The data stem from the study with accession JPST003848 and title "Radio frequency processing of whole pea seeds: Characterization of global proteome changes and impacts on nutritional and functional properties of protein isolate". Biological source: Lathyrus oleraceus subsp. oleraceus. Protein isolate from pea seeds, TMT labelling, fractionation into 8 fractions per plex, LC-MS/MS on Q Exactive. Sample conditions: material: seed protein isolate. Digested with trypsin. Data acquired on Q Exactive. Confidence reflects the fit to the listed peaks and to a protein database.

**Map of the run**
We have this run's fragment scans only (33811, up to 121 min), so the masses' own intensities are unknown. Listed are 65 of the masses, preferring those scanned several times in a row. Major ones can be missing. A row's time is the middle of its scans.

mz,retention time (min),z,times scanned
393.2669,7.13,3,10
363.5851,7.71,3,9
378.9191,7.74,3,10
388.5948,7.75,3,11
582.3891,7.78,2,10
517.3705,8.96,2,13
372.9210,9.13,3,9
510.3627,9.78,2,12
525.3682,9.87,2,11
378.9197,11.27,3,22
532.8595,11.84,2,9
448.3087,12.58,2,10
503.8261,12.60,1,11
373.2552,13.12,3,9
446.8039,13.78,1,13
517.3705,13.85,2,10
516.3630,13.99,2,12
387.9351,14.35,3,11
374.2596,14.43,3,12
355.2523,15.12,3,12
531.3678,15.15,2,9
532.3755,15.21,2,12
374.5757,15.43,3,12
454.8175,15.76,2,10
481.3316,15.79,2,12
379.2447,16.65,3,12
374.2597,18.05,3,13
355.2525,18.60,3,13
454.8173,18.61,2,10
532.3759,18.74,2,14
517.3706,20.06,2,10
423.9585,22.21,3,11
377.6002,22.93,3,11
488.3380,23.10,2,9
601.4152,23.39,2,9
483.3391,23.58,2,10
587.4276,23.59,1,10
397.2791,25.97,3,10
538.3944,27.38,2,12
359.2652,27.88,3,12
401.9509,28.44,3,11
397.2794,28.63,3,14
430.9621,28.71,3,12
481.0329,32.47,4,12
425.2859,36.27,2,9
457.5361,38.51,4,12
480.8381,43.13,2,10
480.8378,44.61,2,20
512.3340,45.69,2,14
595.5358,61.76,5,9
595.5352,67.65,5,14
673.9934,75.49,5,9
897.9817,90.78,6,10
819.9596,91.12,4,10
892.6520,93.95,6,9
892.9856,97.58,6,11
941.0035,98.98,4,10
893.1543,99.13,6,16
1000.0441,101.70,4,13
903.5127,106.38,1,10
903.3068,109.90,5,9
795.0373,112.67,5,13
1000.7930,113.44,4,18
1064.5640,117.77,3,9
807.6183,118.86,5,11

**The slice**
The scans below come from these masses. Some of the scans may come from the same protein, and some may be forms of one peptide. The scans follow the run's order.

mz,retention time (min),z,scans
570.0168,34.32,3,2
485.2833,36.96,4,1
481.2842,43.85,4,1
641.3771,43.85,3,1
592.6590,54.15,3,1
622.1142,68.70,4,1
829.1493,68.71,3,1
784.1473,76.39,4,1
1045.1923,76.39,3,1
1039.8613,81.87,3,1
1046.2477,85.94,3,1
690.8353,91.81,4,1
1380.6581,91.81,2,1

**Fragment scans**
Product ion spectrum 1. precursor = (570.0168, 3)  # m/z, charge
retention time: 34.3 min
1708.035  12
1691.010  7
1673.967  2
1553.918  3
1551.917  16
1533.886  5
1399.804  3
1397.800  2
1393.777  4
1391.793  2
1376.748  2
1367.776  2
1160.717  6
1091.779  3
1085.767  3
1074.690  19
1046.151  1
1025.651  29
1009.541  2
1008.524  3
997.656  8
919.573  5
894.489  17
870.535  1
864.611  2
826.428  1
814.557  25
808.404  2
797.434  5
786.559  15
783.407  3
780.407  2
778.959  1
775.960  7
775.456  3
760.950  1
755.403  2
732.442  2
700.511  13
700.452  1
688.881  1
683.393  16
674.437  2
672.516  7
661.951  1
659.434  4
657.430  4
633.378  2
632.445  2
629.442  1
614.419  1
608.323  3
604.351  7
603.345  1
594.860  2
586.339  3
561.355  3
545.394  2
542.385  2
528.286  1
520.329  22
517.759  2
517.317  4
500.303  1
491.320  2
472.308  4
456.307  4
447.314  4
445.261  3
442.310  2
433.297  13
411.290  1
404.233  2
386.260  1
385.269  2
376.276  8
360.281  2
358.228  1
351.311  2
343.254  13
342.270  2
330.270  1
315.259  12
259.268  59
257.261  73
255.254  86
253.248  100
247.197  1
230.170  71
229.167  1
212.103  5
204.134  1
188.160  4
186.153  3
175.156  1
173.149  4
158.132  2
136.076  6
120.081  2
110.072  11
Rank 1: [TMT6plex]-IK[TMT6plex]NPNYSGK[TMT6plex]
Estimated probability: 0.99
Alternatives: none
Protein: Calreticulin (KIW84_064128, A0A9D4WAS3)
Labelled peaks: 376.28 is y1+, 433.30 is y2+, 520.33 is y3+, 683.39 is y4+, 797.43 is y5+, 894.49 is y6+, 1008.52 is y7+, 343.25 is b1+, 700.51 is b2+, 814.56 is b3+, 456.31 is b4++, 1025.65 is b5+, 594.86 is b6++, 780.41 is y5-NH3+, 315.26 is a1+, 672.52 is a2+, 786.56 is a3+, 997.66 is a5+, 1708.04 is p+, 136.08 is Y immonium, 230.17 is intact tag

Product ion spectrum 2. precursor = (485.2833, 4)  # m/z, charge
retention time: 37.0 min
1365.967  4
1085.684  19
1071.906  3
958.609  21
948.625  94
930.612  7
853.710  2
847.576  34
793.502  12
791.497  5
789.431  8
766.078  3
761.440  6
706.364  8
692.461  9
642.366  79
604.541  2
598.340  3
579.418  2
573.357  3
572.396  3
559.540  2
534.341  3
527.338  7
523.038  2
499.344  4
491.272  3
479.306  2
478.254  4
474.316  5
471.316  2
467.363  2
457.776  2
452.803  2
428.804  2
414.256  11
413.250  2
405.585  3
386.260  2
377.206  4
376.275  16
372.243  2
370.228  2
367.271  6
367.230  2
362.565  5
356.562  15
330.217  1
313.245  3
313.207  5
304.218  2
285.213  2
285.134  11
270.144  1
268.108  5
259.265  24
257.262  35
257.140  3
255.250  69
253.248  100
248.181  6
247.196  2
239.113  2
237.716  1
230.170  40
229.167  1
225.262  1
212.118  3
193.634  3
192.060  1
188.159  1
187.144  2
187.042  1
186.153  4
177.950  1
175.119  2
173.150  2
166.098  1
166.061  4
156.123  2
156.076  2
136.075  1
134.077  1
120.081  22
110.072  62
Rank 1: [TMT6plex]-M[Oxidation]TLDFHTNK[TMT6plex]K[TMT6plex]
Estimated probability: 0.99
Alternatives: none
Protein: 40S ribosomal protein S17 (KIW84_010967, A0A9D4YMK1)
Labelled peaks: 376.28 is y1+, 367.27 is y2++, 847.58 is y3+, 948.63 is y4+, 1085.68 is y5+, 362.57 is y5+++, 377.21 is b1+, 478.25 is b2+, 706.36 is b4+, 930.61 is y4-H2O+, 534.34 is y5-H2O++, 414.26 is b2-CH4SO+, 527.34 is b3-CH4SO+, 642.37 is b4-CH4SO+, 789.43 is b5-CH4SO+, 573.36 is TNK[TMT6plex] internal, 110.07 is H immonium, 120.08 is F immonium, 230.17 is intact tag

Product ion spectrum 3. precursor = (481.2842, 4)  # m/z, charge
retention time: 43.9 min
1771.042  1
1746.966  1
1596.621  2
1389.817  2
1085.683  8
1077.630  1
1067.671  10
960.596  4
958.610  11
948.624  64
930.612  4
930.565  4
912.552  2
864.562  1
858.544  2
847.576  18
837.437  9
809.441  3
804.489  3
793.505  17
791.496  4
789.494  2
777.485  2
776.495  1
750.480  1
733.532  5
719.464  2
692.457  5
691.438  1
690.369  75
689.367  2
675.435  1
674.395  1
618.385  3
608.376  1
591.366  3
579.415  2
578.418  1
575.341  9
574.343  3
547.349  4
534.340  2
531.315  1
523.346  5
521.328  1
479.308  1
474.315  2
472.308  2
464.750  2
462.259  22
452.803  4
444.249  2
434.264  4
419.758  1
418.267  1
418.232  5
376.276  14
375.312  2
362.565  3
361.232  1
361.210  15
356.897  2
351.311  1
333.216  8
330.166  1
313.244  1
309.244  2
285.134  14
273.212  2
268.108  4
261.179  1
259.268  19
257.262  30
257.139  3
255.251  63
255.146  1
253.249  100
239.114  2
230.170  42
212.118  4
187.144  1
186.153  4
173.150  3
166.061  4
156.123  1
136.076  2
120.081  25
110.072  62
Compared with scan 2, this peptide measures about 16.00 Da lighter. Recurring here: scan 2's y1+, y3+, y4+, y5+ and y5+++. Moved by the same mass: that scan's b1+ to 361.21, b2+ to 462.26, b4+ to 690.37.
Rank 1: [TMT6plex]-MTLDFHTNK[TMT6plex]K[TMT6plex]
Estimated probability: 0.99
Alternatives: none
Protein: 40S ribosomal protein S17 (KIW84_010967, A0A9D4YMK1)
Labelled peaks: 376.28 is y1+, 733.53 is y2+, 847.58 is y3+, 948.62 is y4+, 1085.68 is y5+, 362.57 is y5+++, 674.40 is y7++, 361.21 is b1+, 462.26 is b2+, 575.34 is b3+, 690.37 is b4+, 837.44 is b5+, 930.61 is y4-H2O+, 1067.67 is y5-H2O+, 534.34 is y5-H2O++, 444.25 is b2-H2O+, 333.22 is a1+, 434.26 is a2+, 547.35 is a3+, 809.44 is a5+, 239.11 is HT internal, 257.14 is FH-CO internal, 285.13 is FH internal, 330.17 is TLD internal, 472.31 is NK[TMT6plex] internal, 110.07 is H immonium, 120.08 is F immonium, 230.17 is intact tag

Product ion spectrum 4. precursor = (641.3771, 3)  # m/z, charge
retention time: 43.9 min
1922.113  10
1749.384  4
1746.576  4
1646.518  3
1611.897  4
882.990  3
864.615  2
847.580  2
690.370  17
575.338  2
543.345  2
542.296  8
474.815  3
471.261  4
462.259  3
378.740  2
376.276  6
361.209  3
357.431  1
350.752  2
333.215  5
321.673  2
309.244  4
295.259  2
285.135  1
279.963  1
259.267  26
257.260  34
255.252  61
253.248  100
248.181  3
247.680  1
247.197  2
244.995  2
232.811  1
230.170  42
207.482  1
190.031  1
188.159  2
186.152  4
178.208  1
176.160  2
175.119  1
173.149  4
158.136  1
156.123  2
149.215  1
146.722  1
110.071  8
The same neutral mass as scan 3, at another charge and at about the same time. The peaks in common include scan 3's b1+, b2+, b3+, b4+, y1+ and y3+.
Rank 1: [TMT6plex]-MTLDFHTNK[TMT6plex]K[TMT6plex]
Estimated probability: 0.90
Alternatives: none
Protein: 40S ribosomal protein S17 (KIW84_010967, A0A9D4YMK1)
Labelled peaks: 376.28 is y1+, 847.58 is y3+, 474.82 is y4++, 543.35 is y5++, 361.21 is b1+, 462.26 is b2+, 575.34 is b3+, 690.37 is b4+, 333.22 is a1+, 1922.11 is p+, 110.07 is H immonium, 230.17 is intact tag

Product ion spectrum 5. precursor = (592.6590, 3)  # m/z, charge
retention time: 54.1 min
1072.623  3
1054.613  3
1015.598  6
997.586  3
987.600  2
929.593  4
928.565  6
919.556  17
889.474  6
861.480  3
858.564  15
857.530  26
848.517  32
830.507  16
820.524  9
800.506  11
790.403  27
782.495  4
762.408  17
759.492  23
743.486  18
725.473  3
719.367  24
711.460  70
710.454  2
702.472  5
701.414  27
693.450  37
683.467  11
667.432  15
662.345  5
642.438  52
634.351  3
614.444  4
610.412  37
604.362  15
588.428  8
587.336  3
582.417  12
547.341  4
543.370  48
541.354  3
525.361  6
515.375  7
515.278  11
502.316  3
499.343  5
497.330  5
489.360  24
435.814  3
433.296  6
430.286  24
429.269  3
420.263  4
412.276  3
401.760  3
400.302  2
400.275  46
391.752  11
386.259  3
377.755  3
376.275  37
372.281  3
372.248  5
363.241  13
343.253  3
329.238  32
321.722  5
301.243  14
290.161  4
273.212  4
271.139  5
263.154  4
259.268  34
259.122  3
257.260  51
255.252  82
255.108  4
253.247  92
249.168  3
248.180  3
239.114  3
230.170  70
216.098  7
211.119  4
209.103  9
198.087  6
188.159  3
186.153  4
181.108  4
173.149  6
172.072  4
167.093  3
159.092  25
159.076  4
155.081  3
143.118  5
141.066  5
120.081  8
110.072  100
Rank 1: [TMT6plex]-GNNFGAVWPGNGK[TMT6plex]
Estimated probability: 0.90
Alternatives: none
Protein: DUF6817 domain-containing protein (KIW84_063203, A0A9D5A9B5)
Labelled peaks: 376.28 is y1+, 433.30 is y2+, 547.34 is y3+, 604.36 is y4+, 701.41 is y5+, 515.28 is b3+, 662.35 is b4+, 719.37 is b5+, 790.40 is b6+, 889.47 is b7+, 587.34 is y4-NH3+, 634.35 is a4+, 762.41 is a6+, 861.48 is a7+, 120.08 is F immonium, 159.09 is W immonium, 230.17 is intact tag

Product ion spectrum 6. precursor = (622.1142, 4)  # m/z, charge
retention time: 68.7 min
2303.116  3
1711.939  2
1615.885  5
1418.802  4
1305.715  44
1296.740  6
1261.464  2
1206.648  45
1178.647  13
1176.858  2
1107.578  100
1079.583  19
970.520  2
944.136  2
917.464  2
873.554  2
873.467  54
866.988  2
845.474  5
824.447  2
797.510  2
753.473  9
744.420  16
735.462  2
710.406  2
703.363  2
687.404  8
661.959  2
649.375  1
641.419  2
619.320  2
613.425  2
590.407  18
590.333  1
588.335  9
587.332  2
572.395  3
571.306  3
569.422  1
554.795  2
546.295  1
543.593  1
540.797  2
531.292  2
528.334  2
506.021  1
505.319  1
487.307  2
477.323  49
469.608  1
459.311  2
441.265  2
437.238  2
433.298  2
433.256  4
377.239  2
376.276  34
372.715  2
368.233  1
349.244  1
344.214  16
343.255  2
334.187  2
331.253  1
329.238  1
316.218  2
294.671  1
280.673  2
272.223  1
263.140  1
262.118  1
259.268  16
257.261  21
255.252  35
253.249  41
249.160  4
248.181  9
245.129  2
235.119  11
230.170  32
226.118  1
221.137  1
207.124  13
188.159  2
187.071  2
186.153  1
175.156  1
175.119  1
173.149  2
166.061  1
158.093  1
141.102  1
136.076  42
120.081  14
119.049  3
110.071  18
Rank 1: [TMT6plex]-NPFVGEPHVVLSQVYLTK[TMT6plex]
Estimated probability: 0.99
Alternatives: none
Protein: DUF6817 domain-containing protein (KIW84_063203, A0A9D5A9B5)
Labelled peaks: 376.28 is y1+, 477.32 is y2+, 590.41 is y3+, 753.47 is y4+, 377.24 is y4++, 344.21 is b1+, 441.27 is b2+, 588.34 is b3+, 687.40 is b4+, 744.42 is b5+, 873.47 is b6+, 970.52 is b7+, 1107.58 is b8+, 1206.65 is b9+, 1305.72 is b10+, 1418.80 is b11+, 866.99 is b14++, 459.31 is y2-H2O+, 572.40 is y3-H2O+, 735.46 is y4-H2O+, 368.23 is y4-H2O++, 571.31 is b3-NH3+, 1615.89 is b13-H2O+, 316.22 is a1+, 845.47 is a6+, 1079.58 is a8+, 1178.65 is a9+, 187.07 is GE internal, 207.12 is PH-CO internal, 235.12 is PH internal, 245.13 is PF internal, 263.14 is VY internal, 334.19 is PHV internal, 433.26 is PHVV internal, 110.07 is H immonium, 120.08 is F immonium, 136.08 is Y immonium, 230.17 is intact tag

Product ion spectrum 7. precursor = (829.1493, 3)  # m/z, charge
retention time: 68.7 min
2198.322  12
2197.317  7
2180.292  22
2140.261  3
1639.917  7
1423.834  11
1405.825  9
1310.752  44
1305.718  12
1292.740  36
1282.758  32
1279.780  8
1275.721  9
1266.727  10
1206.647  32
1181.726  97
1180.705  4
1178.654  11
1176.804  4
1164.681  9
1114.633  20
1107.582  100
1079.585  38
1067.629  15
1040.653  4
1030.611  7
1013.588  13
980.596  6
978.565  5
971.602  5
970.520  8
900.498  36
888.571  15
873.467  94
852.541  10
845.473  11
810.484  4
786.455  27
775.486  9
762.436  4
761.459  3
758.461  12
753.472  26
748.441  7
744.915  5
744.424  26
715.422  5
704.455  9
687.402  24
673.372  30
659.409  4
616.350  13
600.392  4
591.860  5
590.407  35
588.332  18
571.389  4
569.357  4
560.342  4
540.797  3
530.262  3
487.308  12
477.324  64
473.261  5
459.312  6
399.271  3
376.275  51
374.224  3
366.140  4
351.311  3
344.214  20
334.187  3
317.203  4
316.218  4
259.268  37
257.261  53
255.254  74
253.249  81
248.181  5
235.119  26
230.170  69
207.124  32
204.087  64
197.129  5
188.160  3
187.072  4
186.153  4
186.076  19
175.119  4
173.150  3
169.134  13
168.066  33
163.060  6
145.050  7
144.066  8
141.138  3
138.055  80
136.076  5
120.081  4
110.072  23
The same neutral mass as scan 6, at another charge and at about the same time. Recurring here: scan 6's b7+, b8+, b9+, b10+, y1+, y2+, y3+ and y4+.
Rank 1: [TMT6plex]-NPFVGEPHVVLSQVYLTK[TMT6plex]
Estimated probability: 0.99
Alternatives: none
Protein: DUF6817 domain-containing protein (KIW84_063203, A0A9D5A9B5)
Labelled peaks: 376.28 is y1+, 477.32 is y2+, 590.41 is y3+, 753.47 is y4+, 852.54 is y5+, 980.60 is y6+, 1067.63 is y7+, 1180.71 is y8+, 1279.78 is y9+, 758.46 is y11++, 344.21 is b1+, 588.33 is b3+, 687.40 is b4+, 744.42 is b5+, 873.47 is b6+, 970.52 is b7+, 1107.58 is b8+, 1206.65 is b9+, 1305.72 is b10+, 459.31 is y2-H2O+, 316.22 is a1+, 560.34 is a3+, 659.41 is a4+, 845.47 is a6+, 1079.59 is a8+, 1178.65 is a9+, 334.19 is PHV internal, 530.26 is PFVGE internal, 110.07 is H immonium, 120.08 is F immonium, 136.08 is Y immonium, 230.17 is intact tag

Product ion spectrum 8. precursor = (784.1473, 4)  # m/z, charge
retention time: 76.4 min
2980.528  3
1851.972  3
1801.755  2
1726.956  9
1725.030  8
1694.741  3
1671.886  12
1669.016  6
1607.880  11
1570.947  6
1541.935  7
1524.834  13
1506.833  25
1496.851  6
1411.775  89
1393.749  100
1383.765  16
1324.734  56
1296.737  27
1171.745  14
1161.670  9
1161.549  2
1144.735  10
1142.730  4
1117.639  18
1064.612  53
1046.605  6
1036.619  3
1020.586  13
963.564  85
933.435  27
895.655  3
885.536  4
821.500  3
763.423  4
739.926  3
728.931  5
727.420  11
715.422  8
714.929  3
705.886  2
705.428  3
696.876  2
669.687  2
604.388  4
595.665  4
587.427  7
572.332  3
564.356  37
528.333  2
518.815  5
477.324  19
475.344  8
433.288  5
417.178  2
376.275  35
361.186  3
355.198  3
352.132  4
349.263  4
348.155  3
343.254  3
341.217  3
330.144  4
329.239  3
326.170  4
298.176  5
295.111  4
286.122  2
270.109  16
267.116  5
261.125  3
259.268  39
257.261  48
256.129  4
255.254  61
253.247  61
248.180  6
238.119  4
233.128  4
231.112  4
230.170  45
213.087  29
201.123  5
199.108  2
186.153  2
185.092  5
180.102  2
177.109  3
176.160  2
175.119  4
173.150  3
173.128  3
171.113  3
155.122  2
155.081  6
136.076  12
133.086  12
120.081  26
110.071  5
Rank 1: [+229.1629]-K[+229.1629]FGGDTPYSIM[+15.9949]FGPDIC[+45.9877]GYSTK[+229.1629]
Estimated probability: 0.90
Alternatives: none
Protein: Calreticulin (KIW84_064128, A0A9D4WAS3)
Labelled peaks: 376.28 is y1+, 477.32 is y2+, 564.36 is y3+, 727.42 is y4+, 933.44 is y6+, 1161.55 is y8+, 587.43 is b1+, 963.56 is b5+, 1064.61 is b6+, 1161.67 is b7+, 1324.73 is b8+, 1411.78 is b9+, 1524.83 is b10+, 1671.89 is b11+, 1046.61 is b6-H2O+, 572.33 is b7-H2O++, 1393.75 is b9-H2O+, 1506.83 is b10-H2O+, 1607.88 is b11-CH4SO+, 1036.62 is a6+, 1296.74 is a8+, 1383.77 is a9+, 1496.85 is a10+, 155.08 is GP internal, 171.11 is TP-CO internal, 173.13 is SI-CO internal, 185.09 is PD-CO internal, 199.11 is TP internal, 201.12 is SI internal, 213.09 is PD internal, 233.13 is PY-CO internal, 261.13 is PY internal, 267.12 is M[+15.9949]F-CO internal, 270.11 is GPD internal, 295.11 is M[+15.9949]F internal, 326.17 is PDI internal, 330.14 is PYS-H2O internal, 348.16 is PYS internal, 352.13 is M[+15.9949]FG internal, 417.18 is FGPD internal, 120.08 is F immonium, 136.08 is Y immonium, 230.17 is intact tag

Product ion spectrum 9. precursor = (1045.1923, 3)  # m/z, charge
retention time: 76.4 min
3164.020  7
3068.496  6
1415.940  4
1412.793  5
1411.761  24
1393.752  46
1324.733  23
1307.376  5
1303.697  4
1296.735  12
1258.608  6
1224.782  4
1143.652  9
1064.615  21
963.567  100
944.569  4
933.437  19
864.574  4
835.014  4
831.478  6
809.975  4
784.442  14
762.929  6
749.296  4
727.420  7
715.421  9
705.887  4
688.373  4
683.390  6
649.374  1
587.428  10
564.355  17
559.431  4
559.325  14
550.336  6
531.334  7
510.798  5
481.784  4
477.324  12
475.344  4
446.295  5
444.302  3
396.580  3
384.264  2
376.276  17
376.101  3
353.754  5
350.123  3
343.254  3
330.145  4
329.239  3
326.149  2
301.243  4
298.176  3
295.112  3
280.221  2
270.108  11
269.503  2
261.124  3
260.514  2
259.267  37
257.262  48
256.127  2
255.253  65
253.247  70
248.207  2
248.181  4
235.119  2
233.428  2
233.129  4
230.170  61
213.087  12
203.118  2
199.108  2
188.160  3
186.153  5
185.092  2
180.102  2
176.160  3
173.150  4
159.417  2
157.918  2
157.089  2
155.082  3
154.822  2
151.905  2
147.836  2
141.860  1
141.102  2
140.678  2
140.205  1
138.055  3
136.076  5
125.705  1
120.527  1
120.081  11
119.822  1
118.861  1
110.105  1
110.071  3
The same neutral mass as scan 8, in a different charge state and at about the same time. The peaks in common include scan 8's b6+, b8+, b9+, y1+, y2+, y3+, y4+ and y6+.
Rank 1: [+229.1629]-K[+229.1629]FGGDTPYSIM[+15.9949]FGPDIC[+45.9877]GYSTK[+229.1629]
Estimated probability: 0.90
Alternatives: none
Protein: Calreticulin (KIW84_064128, A0A9D4WAS3)
Labelled peaks: 376.28 is y1+, 477.32 is y2+, 564.36 is y3+, 727.42 is y4+, 784.44 is y5+, 933.44 is y6+, 1258.61 is y9+, 587.43 is b1+, 963.57 is b5+, 1064.62 is b6+, 1324.73 is b8+, 1411.76 is b9+, 762.93 is b10++, 1143.65 is b7-H2O+, 1393.75 is b9-H2O+, 559.43 is a1+, 1296.74 is a8+, 270.11 is GPD internal, 120.08 is F immonium, 136.08 is Y immonium, 230.17 is intact tag

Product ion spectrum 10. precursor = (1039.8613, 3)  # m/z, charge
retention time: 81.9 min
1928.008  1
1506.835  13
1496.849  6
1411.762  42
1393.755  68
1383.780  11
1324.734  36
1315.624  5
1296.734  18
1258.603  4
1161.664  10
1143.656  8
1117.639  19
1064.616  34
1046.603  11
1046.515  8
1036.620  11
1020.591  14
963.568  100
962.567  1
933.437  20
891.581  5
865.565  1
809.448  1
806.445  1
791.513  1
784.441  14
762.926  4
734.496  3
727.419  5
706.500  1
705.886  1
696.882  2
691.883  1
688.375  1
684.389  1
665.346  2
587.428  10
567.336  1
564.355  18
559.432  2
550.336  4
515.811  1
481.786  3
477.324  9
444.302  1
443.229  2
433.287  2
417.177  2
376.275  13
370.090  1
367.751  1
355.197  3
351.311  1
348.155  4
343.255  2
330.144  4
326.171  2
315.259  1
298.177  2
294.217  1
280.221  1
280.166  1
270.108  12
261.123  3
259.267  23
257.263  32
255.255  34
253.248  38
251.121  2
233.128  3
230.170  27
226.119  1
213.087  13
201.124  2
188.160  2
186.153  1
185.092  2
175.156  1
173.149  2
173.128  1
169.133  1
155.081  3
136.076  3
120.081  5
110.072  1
Against scan 9, this peptide measures about 15.99 Da lighter. Recurring here: scan 9's b10++, y1+, y2+, y3+, y4+, y5+, y6+ and y9+.
Rank 1: [+229.1629]-K[+229.1629]FGGDTPYSIMFGPDIC[+45.9877]GYSTK[+229.1629]
Estimated probability: 0.90
Alternatives: none
Protein: Calreticulin (KIW84_064128, A0A9D4WAS3)
Labelled peaks: 376.28 is y1+, 477.32 is y2+, 564.36 is y3+, 727.42 is y4+, 784.44 is y5+, 933.44 is y6+, 1046.52 is y7+, 1258.60 is y9+, 1315.62 is y10+, 587.43 is b1+, 294.22 is b1++, 734.50 is b2+, 367.75 is b2++, 791.51 is b3+, 963.57 is b5+, 1064.62 is b6+, 1161.66 is b7+, 1324.73 is b8+, 1411.76 is b9+, 762.93 is b10++, 1046.60 is b6-H2O+, 1143.66 is b7-H2O+, 1393.76 is b9-H2O+, 1506.84 is b10-H2O+, 559.43 is a1+, 706.50 is a2+, 1036.62 is a6+, 1296.73 is a8+, 155.08 is GP internal, 173.13 is SI-CO internal, 185.09 is PD-CO internal, 201.12 is SI internal, 213.09 is PD internal, 233.13 is PY-CO internal, 261.12 is PY internal, 270.11 is GPD internal, 326.17 is PDI internal, 330.14 is PYS-H2O internal, 348.16 is PYS internal, 370.09 is C[+45.9877]GY internal, 417.18 is FGPD internal, 120.08 is F immonium, 136.08 is Y immonium, 230.17 is intact tag

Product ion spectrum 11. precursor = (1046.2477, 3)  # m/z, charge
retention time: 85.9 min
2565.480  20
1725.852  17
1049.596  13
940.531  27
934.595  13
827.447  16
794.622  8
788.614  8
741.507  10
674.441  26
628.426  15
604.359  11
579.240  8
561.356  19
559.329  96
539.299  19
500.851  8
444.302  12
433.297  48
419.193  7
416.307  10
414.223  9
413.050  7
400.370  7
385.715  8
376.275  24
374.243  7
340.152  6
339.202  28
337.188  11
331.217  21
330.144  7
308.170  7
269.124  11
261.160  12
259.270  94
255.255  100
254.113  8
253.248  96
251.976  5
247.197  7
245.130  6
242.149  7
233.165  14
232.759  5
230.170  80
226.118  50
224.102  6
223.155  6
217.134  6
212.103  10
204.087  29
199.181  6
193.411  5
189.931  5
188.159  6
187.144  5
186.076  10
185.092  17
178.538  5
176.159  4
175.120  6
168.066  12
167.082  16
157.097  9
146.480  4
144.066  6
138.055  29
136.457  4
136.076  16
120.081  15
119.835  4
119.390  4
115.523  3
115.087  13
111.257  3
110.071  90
Rank 1: not identified

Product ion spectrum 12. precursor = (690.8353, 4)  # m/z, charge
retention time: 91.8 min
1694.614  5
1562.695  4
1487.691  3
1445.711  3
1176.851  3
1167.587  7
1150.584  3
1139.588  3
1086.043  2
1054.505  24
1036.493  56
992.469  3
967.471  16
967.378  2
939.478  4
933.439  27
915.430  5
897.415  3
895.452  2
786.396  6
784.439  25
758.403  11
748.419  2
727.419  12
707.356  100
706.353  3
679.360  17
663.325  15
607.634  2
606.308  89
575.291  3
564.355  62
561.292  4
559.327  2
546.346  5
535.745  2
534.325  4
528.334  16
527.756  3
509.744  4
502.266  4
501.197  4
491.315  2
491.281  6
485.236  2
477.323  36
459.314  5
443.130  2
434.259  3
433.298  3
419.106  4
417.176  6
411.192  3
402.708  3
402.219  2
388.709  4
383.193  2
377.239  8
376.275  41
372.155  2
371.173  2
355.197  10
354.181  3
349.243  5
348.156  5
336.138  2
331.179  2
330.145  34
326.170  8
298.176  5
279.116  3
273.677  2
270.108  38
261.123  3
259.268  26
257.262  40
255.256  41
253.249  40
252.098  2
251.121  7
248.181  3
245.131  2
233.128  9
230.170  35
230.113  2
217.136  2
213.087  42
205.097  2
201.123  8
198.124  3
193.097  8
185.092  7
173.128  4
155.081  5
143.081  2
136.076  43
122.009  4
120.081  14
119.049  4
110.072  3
Against scan 10, this peptide measures about 357.25 Da lighter. Recurring here: scan 10's y1+, y2+, y3+, y4+, y5+ and y6+. Moved by the same mass: scan 10's b2+ to 377.24 (b1+ here), b3+ to 434.26 (b2+ here), b5+ to 606.31 (b4+ here), b6+ to 707.36 (b5+ here), b8+ to 967.47 (b7+ here).
Rank 1: [+229.1629]-FGGDTPYSIMFGPDIC[+45.9877]GYSTK[+229.1629]
Estimated probability: 0.90
Alternatives: none
Protein: Calreticulin (KIW84_064128, A0A9D4WAS3)
Labelled peaks: 376.28 is y1+, 477.32 is y2+, 564.36 is y3+, 727.42 is y4+, 784.44 is y5+, 933.44 is y6+, 377.24 is b1+, 434.26 is b2+, 491.28 is b3+, 606.31 is b4+, 707.36 is b5+, 967.47 is b7+, 1054.51 is b8+, 1167.59 is b9+, 459.31 is y2-H2O+, 546.35 is y3-H2O+, 273.68 is y3-H2O++, 915.43 is y6-H2O+, 786.40 is b6-H2O+, 1036.49 is b8-H2O+, 349.24 is a1+, 679.36 is a5+, 939.48 is a7+, 1139.59 is a9+, 155.08 is GP internal, 173.13 is SI-CO internal, 185.09 is PD-CO internal, 201.12 is SI internal, 205.10 is FG internal, 213.09 is PD internal, 217.14 is IM-CO internal, 233.13 is PY-CO internal, 245.13 is IM internal, 251.12 is MF-CO internal, 261.12 is PY internal, 270.11 is GPD internal, 279.12 is MF internal, 326.17 is PDI internal, 330.15 is PYS-H2O internal, 336.14 is MFG internal, 348.16 is PYS internal, 383.19 is GPDI internal, 417.18 is FGPD internal, 120.08 is F immonium, 136.08 is Y immonium, 230.17 is intact tag

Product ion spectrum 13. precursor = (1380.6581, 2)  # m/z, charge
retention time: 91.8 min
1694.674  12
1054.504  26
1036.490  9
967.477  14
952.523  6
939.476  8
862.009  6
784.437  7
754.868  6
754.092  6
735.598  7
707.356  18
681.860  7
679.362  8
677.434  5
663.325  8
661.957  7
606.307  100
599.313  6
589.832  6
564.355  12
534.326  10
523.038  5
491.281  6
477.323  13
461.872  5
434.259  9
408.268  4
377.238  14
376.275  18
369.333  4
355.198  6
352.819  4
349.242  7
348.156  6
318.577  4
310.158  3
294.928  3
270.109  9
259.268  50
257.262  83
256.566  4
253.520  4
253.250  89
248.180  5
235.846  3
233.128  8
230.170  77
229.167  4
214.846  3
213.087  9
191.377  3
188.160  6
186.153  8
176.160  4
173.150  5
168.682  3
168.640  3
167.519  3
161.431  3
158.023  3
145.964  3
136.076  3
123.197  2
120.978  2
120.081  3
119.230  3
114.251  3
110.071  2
Same neutral mass as scan 12, in a different charge state and at about the same time. Recurring here: that scan's b4+, b5+, b7+, b8+, y1+, y2+, y3+ and y5+.
Rank 1: [+229.1629]-FGGDTPYSIMFGPDIC[+45.9877]GYSTK[+229.1629]
Estimated probability: 0.90
Alternatives: none
Protein: Calreticulin (KIW84_064128, A0A9D4WAS3)
Labelled peaks: 376.28 is y1+, 477.32 is y2+, 564.36 is y3+, 784.44 is y5+, 377.24 is b1+, 434.26 is b2+, 491.28 is b3+, 606.31 is b4+, 707.36 is b5+, 967.48 is b7+, 1054.50 is b8+, 1036.49 is b8-H2O+, 349.24 is a1+, 679.36 is a5+, 939.48 is a7+, 270.11 is GPD internal, 348.16 is PYS internal, 120.08 is F immonium, 136.08 is Y immonium, 230.17 is intact tag

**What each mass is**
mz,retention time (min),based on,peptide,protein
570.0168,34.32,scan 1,[TMT6plex]-IK[TMT6plex]NPNYSGK[TMT6plex],Calreticulin (A0A9D4WAS3)
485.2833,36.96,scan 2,[TMT6plex]-M[Oxidation]TLDFHTNK[TMT6plex]K[TMT6plex],40S ribosomal protein S17 (A0A9D4YMK1)
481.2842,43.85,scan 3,[TMT6plex]-MTLDFHTNK[TMT6plex]K[TMT6plex],40S ribosomal protein S17 (A0A9D4YMK1)
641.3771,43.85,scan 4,[TMT6plex]-MTLDFHTNK[TMT6plex]K[TMT6plex],40S ribosomal protein S17 (A0A9D4YMK1)
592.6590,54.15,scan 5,[TMT6plex]-GNNFGAVWPGNGK[TMT6plex],DUF6817 domain-containing protein (A0A9D5A9B5)
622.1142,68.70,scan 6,[TMT6plex]-NPFVGEPHVVLSQVYLTK[TMT6plex],DUF6817 domain-containing protein (A0A9D5A9B5)
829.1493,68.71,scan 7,[TMT6plex]-NPFVGEPHVVLSQVYLTK[TMT6plex],DUF6817 domain-containing protein (A0A9D5A9B5)
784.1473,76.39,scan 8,[+229.1629]-K[+229.1629]FGGDTPYSIM[+15.9949]FGPDIC[+45.9877]GYSTK[+229.1629],Calreticulin (A0A9D4WAS3)
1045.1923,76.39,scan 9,[+229.1629]-K[+229.1629]FGGDTPYSIM[+15.9949]FGPDIC[+45.9877]GYSTK[+229.1629],Calreticulin (A0A9D4WAS3)
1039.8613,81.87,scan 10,[+229.1629]-K[+229.1629]FGGDTPYSIMFGPDIC[+45.9877]GYSTK[+229.1629],Calreticulin (A0A9D4WAS3)
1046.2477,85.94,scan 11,unknown,-
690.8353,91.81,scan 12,[+229.1629]-FGGDTPYSIMFGPDIC[+45.9877]GYSTK[+229.1629],Calreticulin (A0A9D4WAS3)
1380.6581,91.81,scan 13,[+229.1629]-FGGDTPYSIMFGPDIC[+45.9877]GYSTK[+229.1629],Calreticulin (A0A9D4WAS3)

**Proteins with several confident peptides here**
- Scans 1, 8, 9, 10, 12 and 13: 3 peptides of Calreticulin (KIW84_064128, A0A9D4WAS3). These scans cover residues 126-147 and 286-294 of its 419 residues.
- Scans 5, 6 and 7: 2 peptides of DUF6817 domain-containing protein (KIW84_063203, A0A9D5A9B5). These scans cover residues 229-241 and 344-361 of its 424 residues.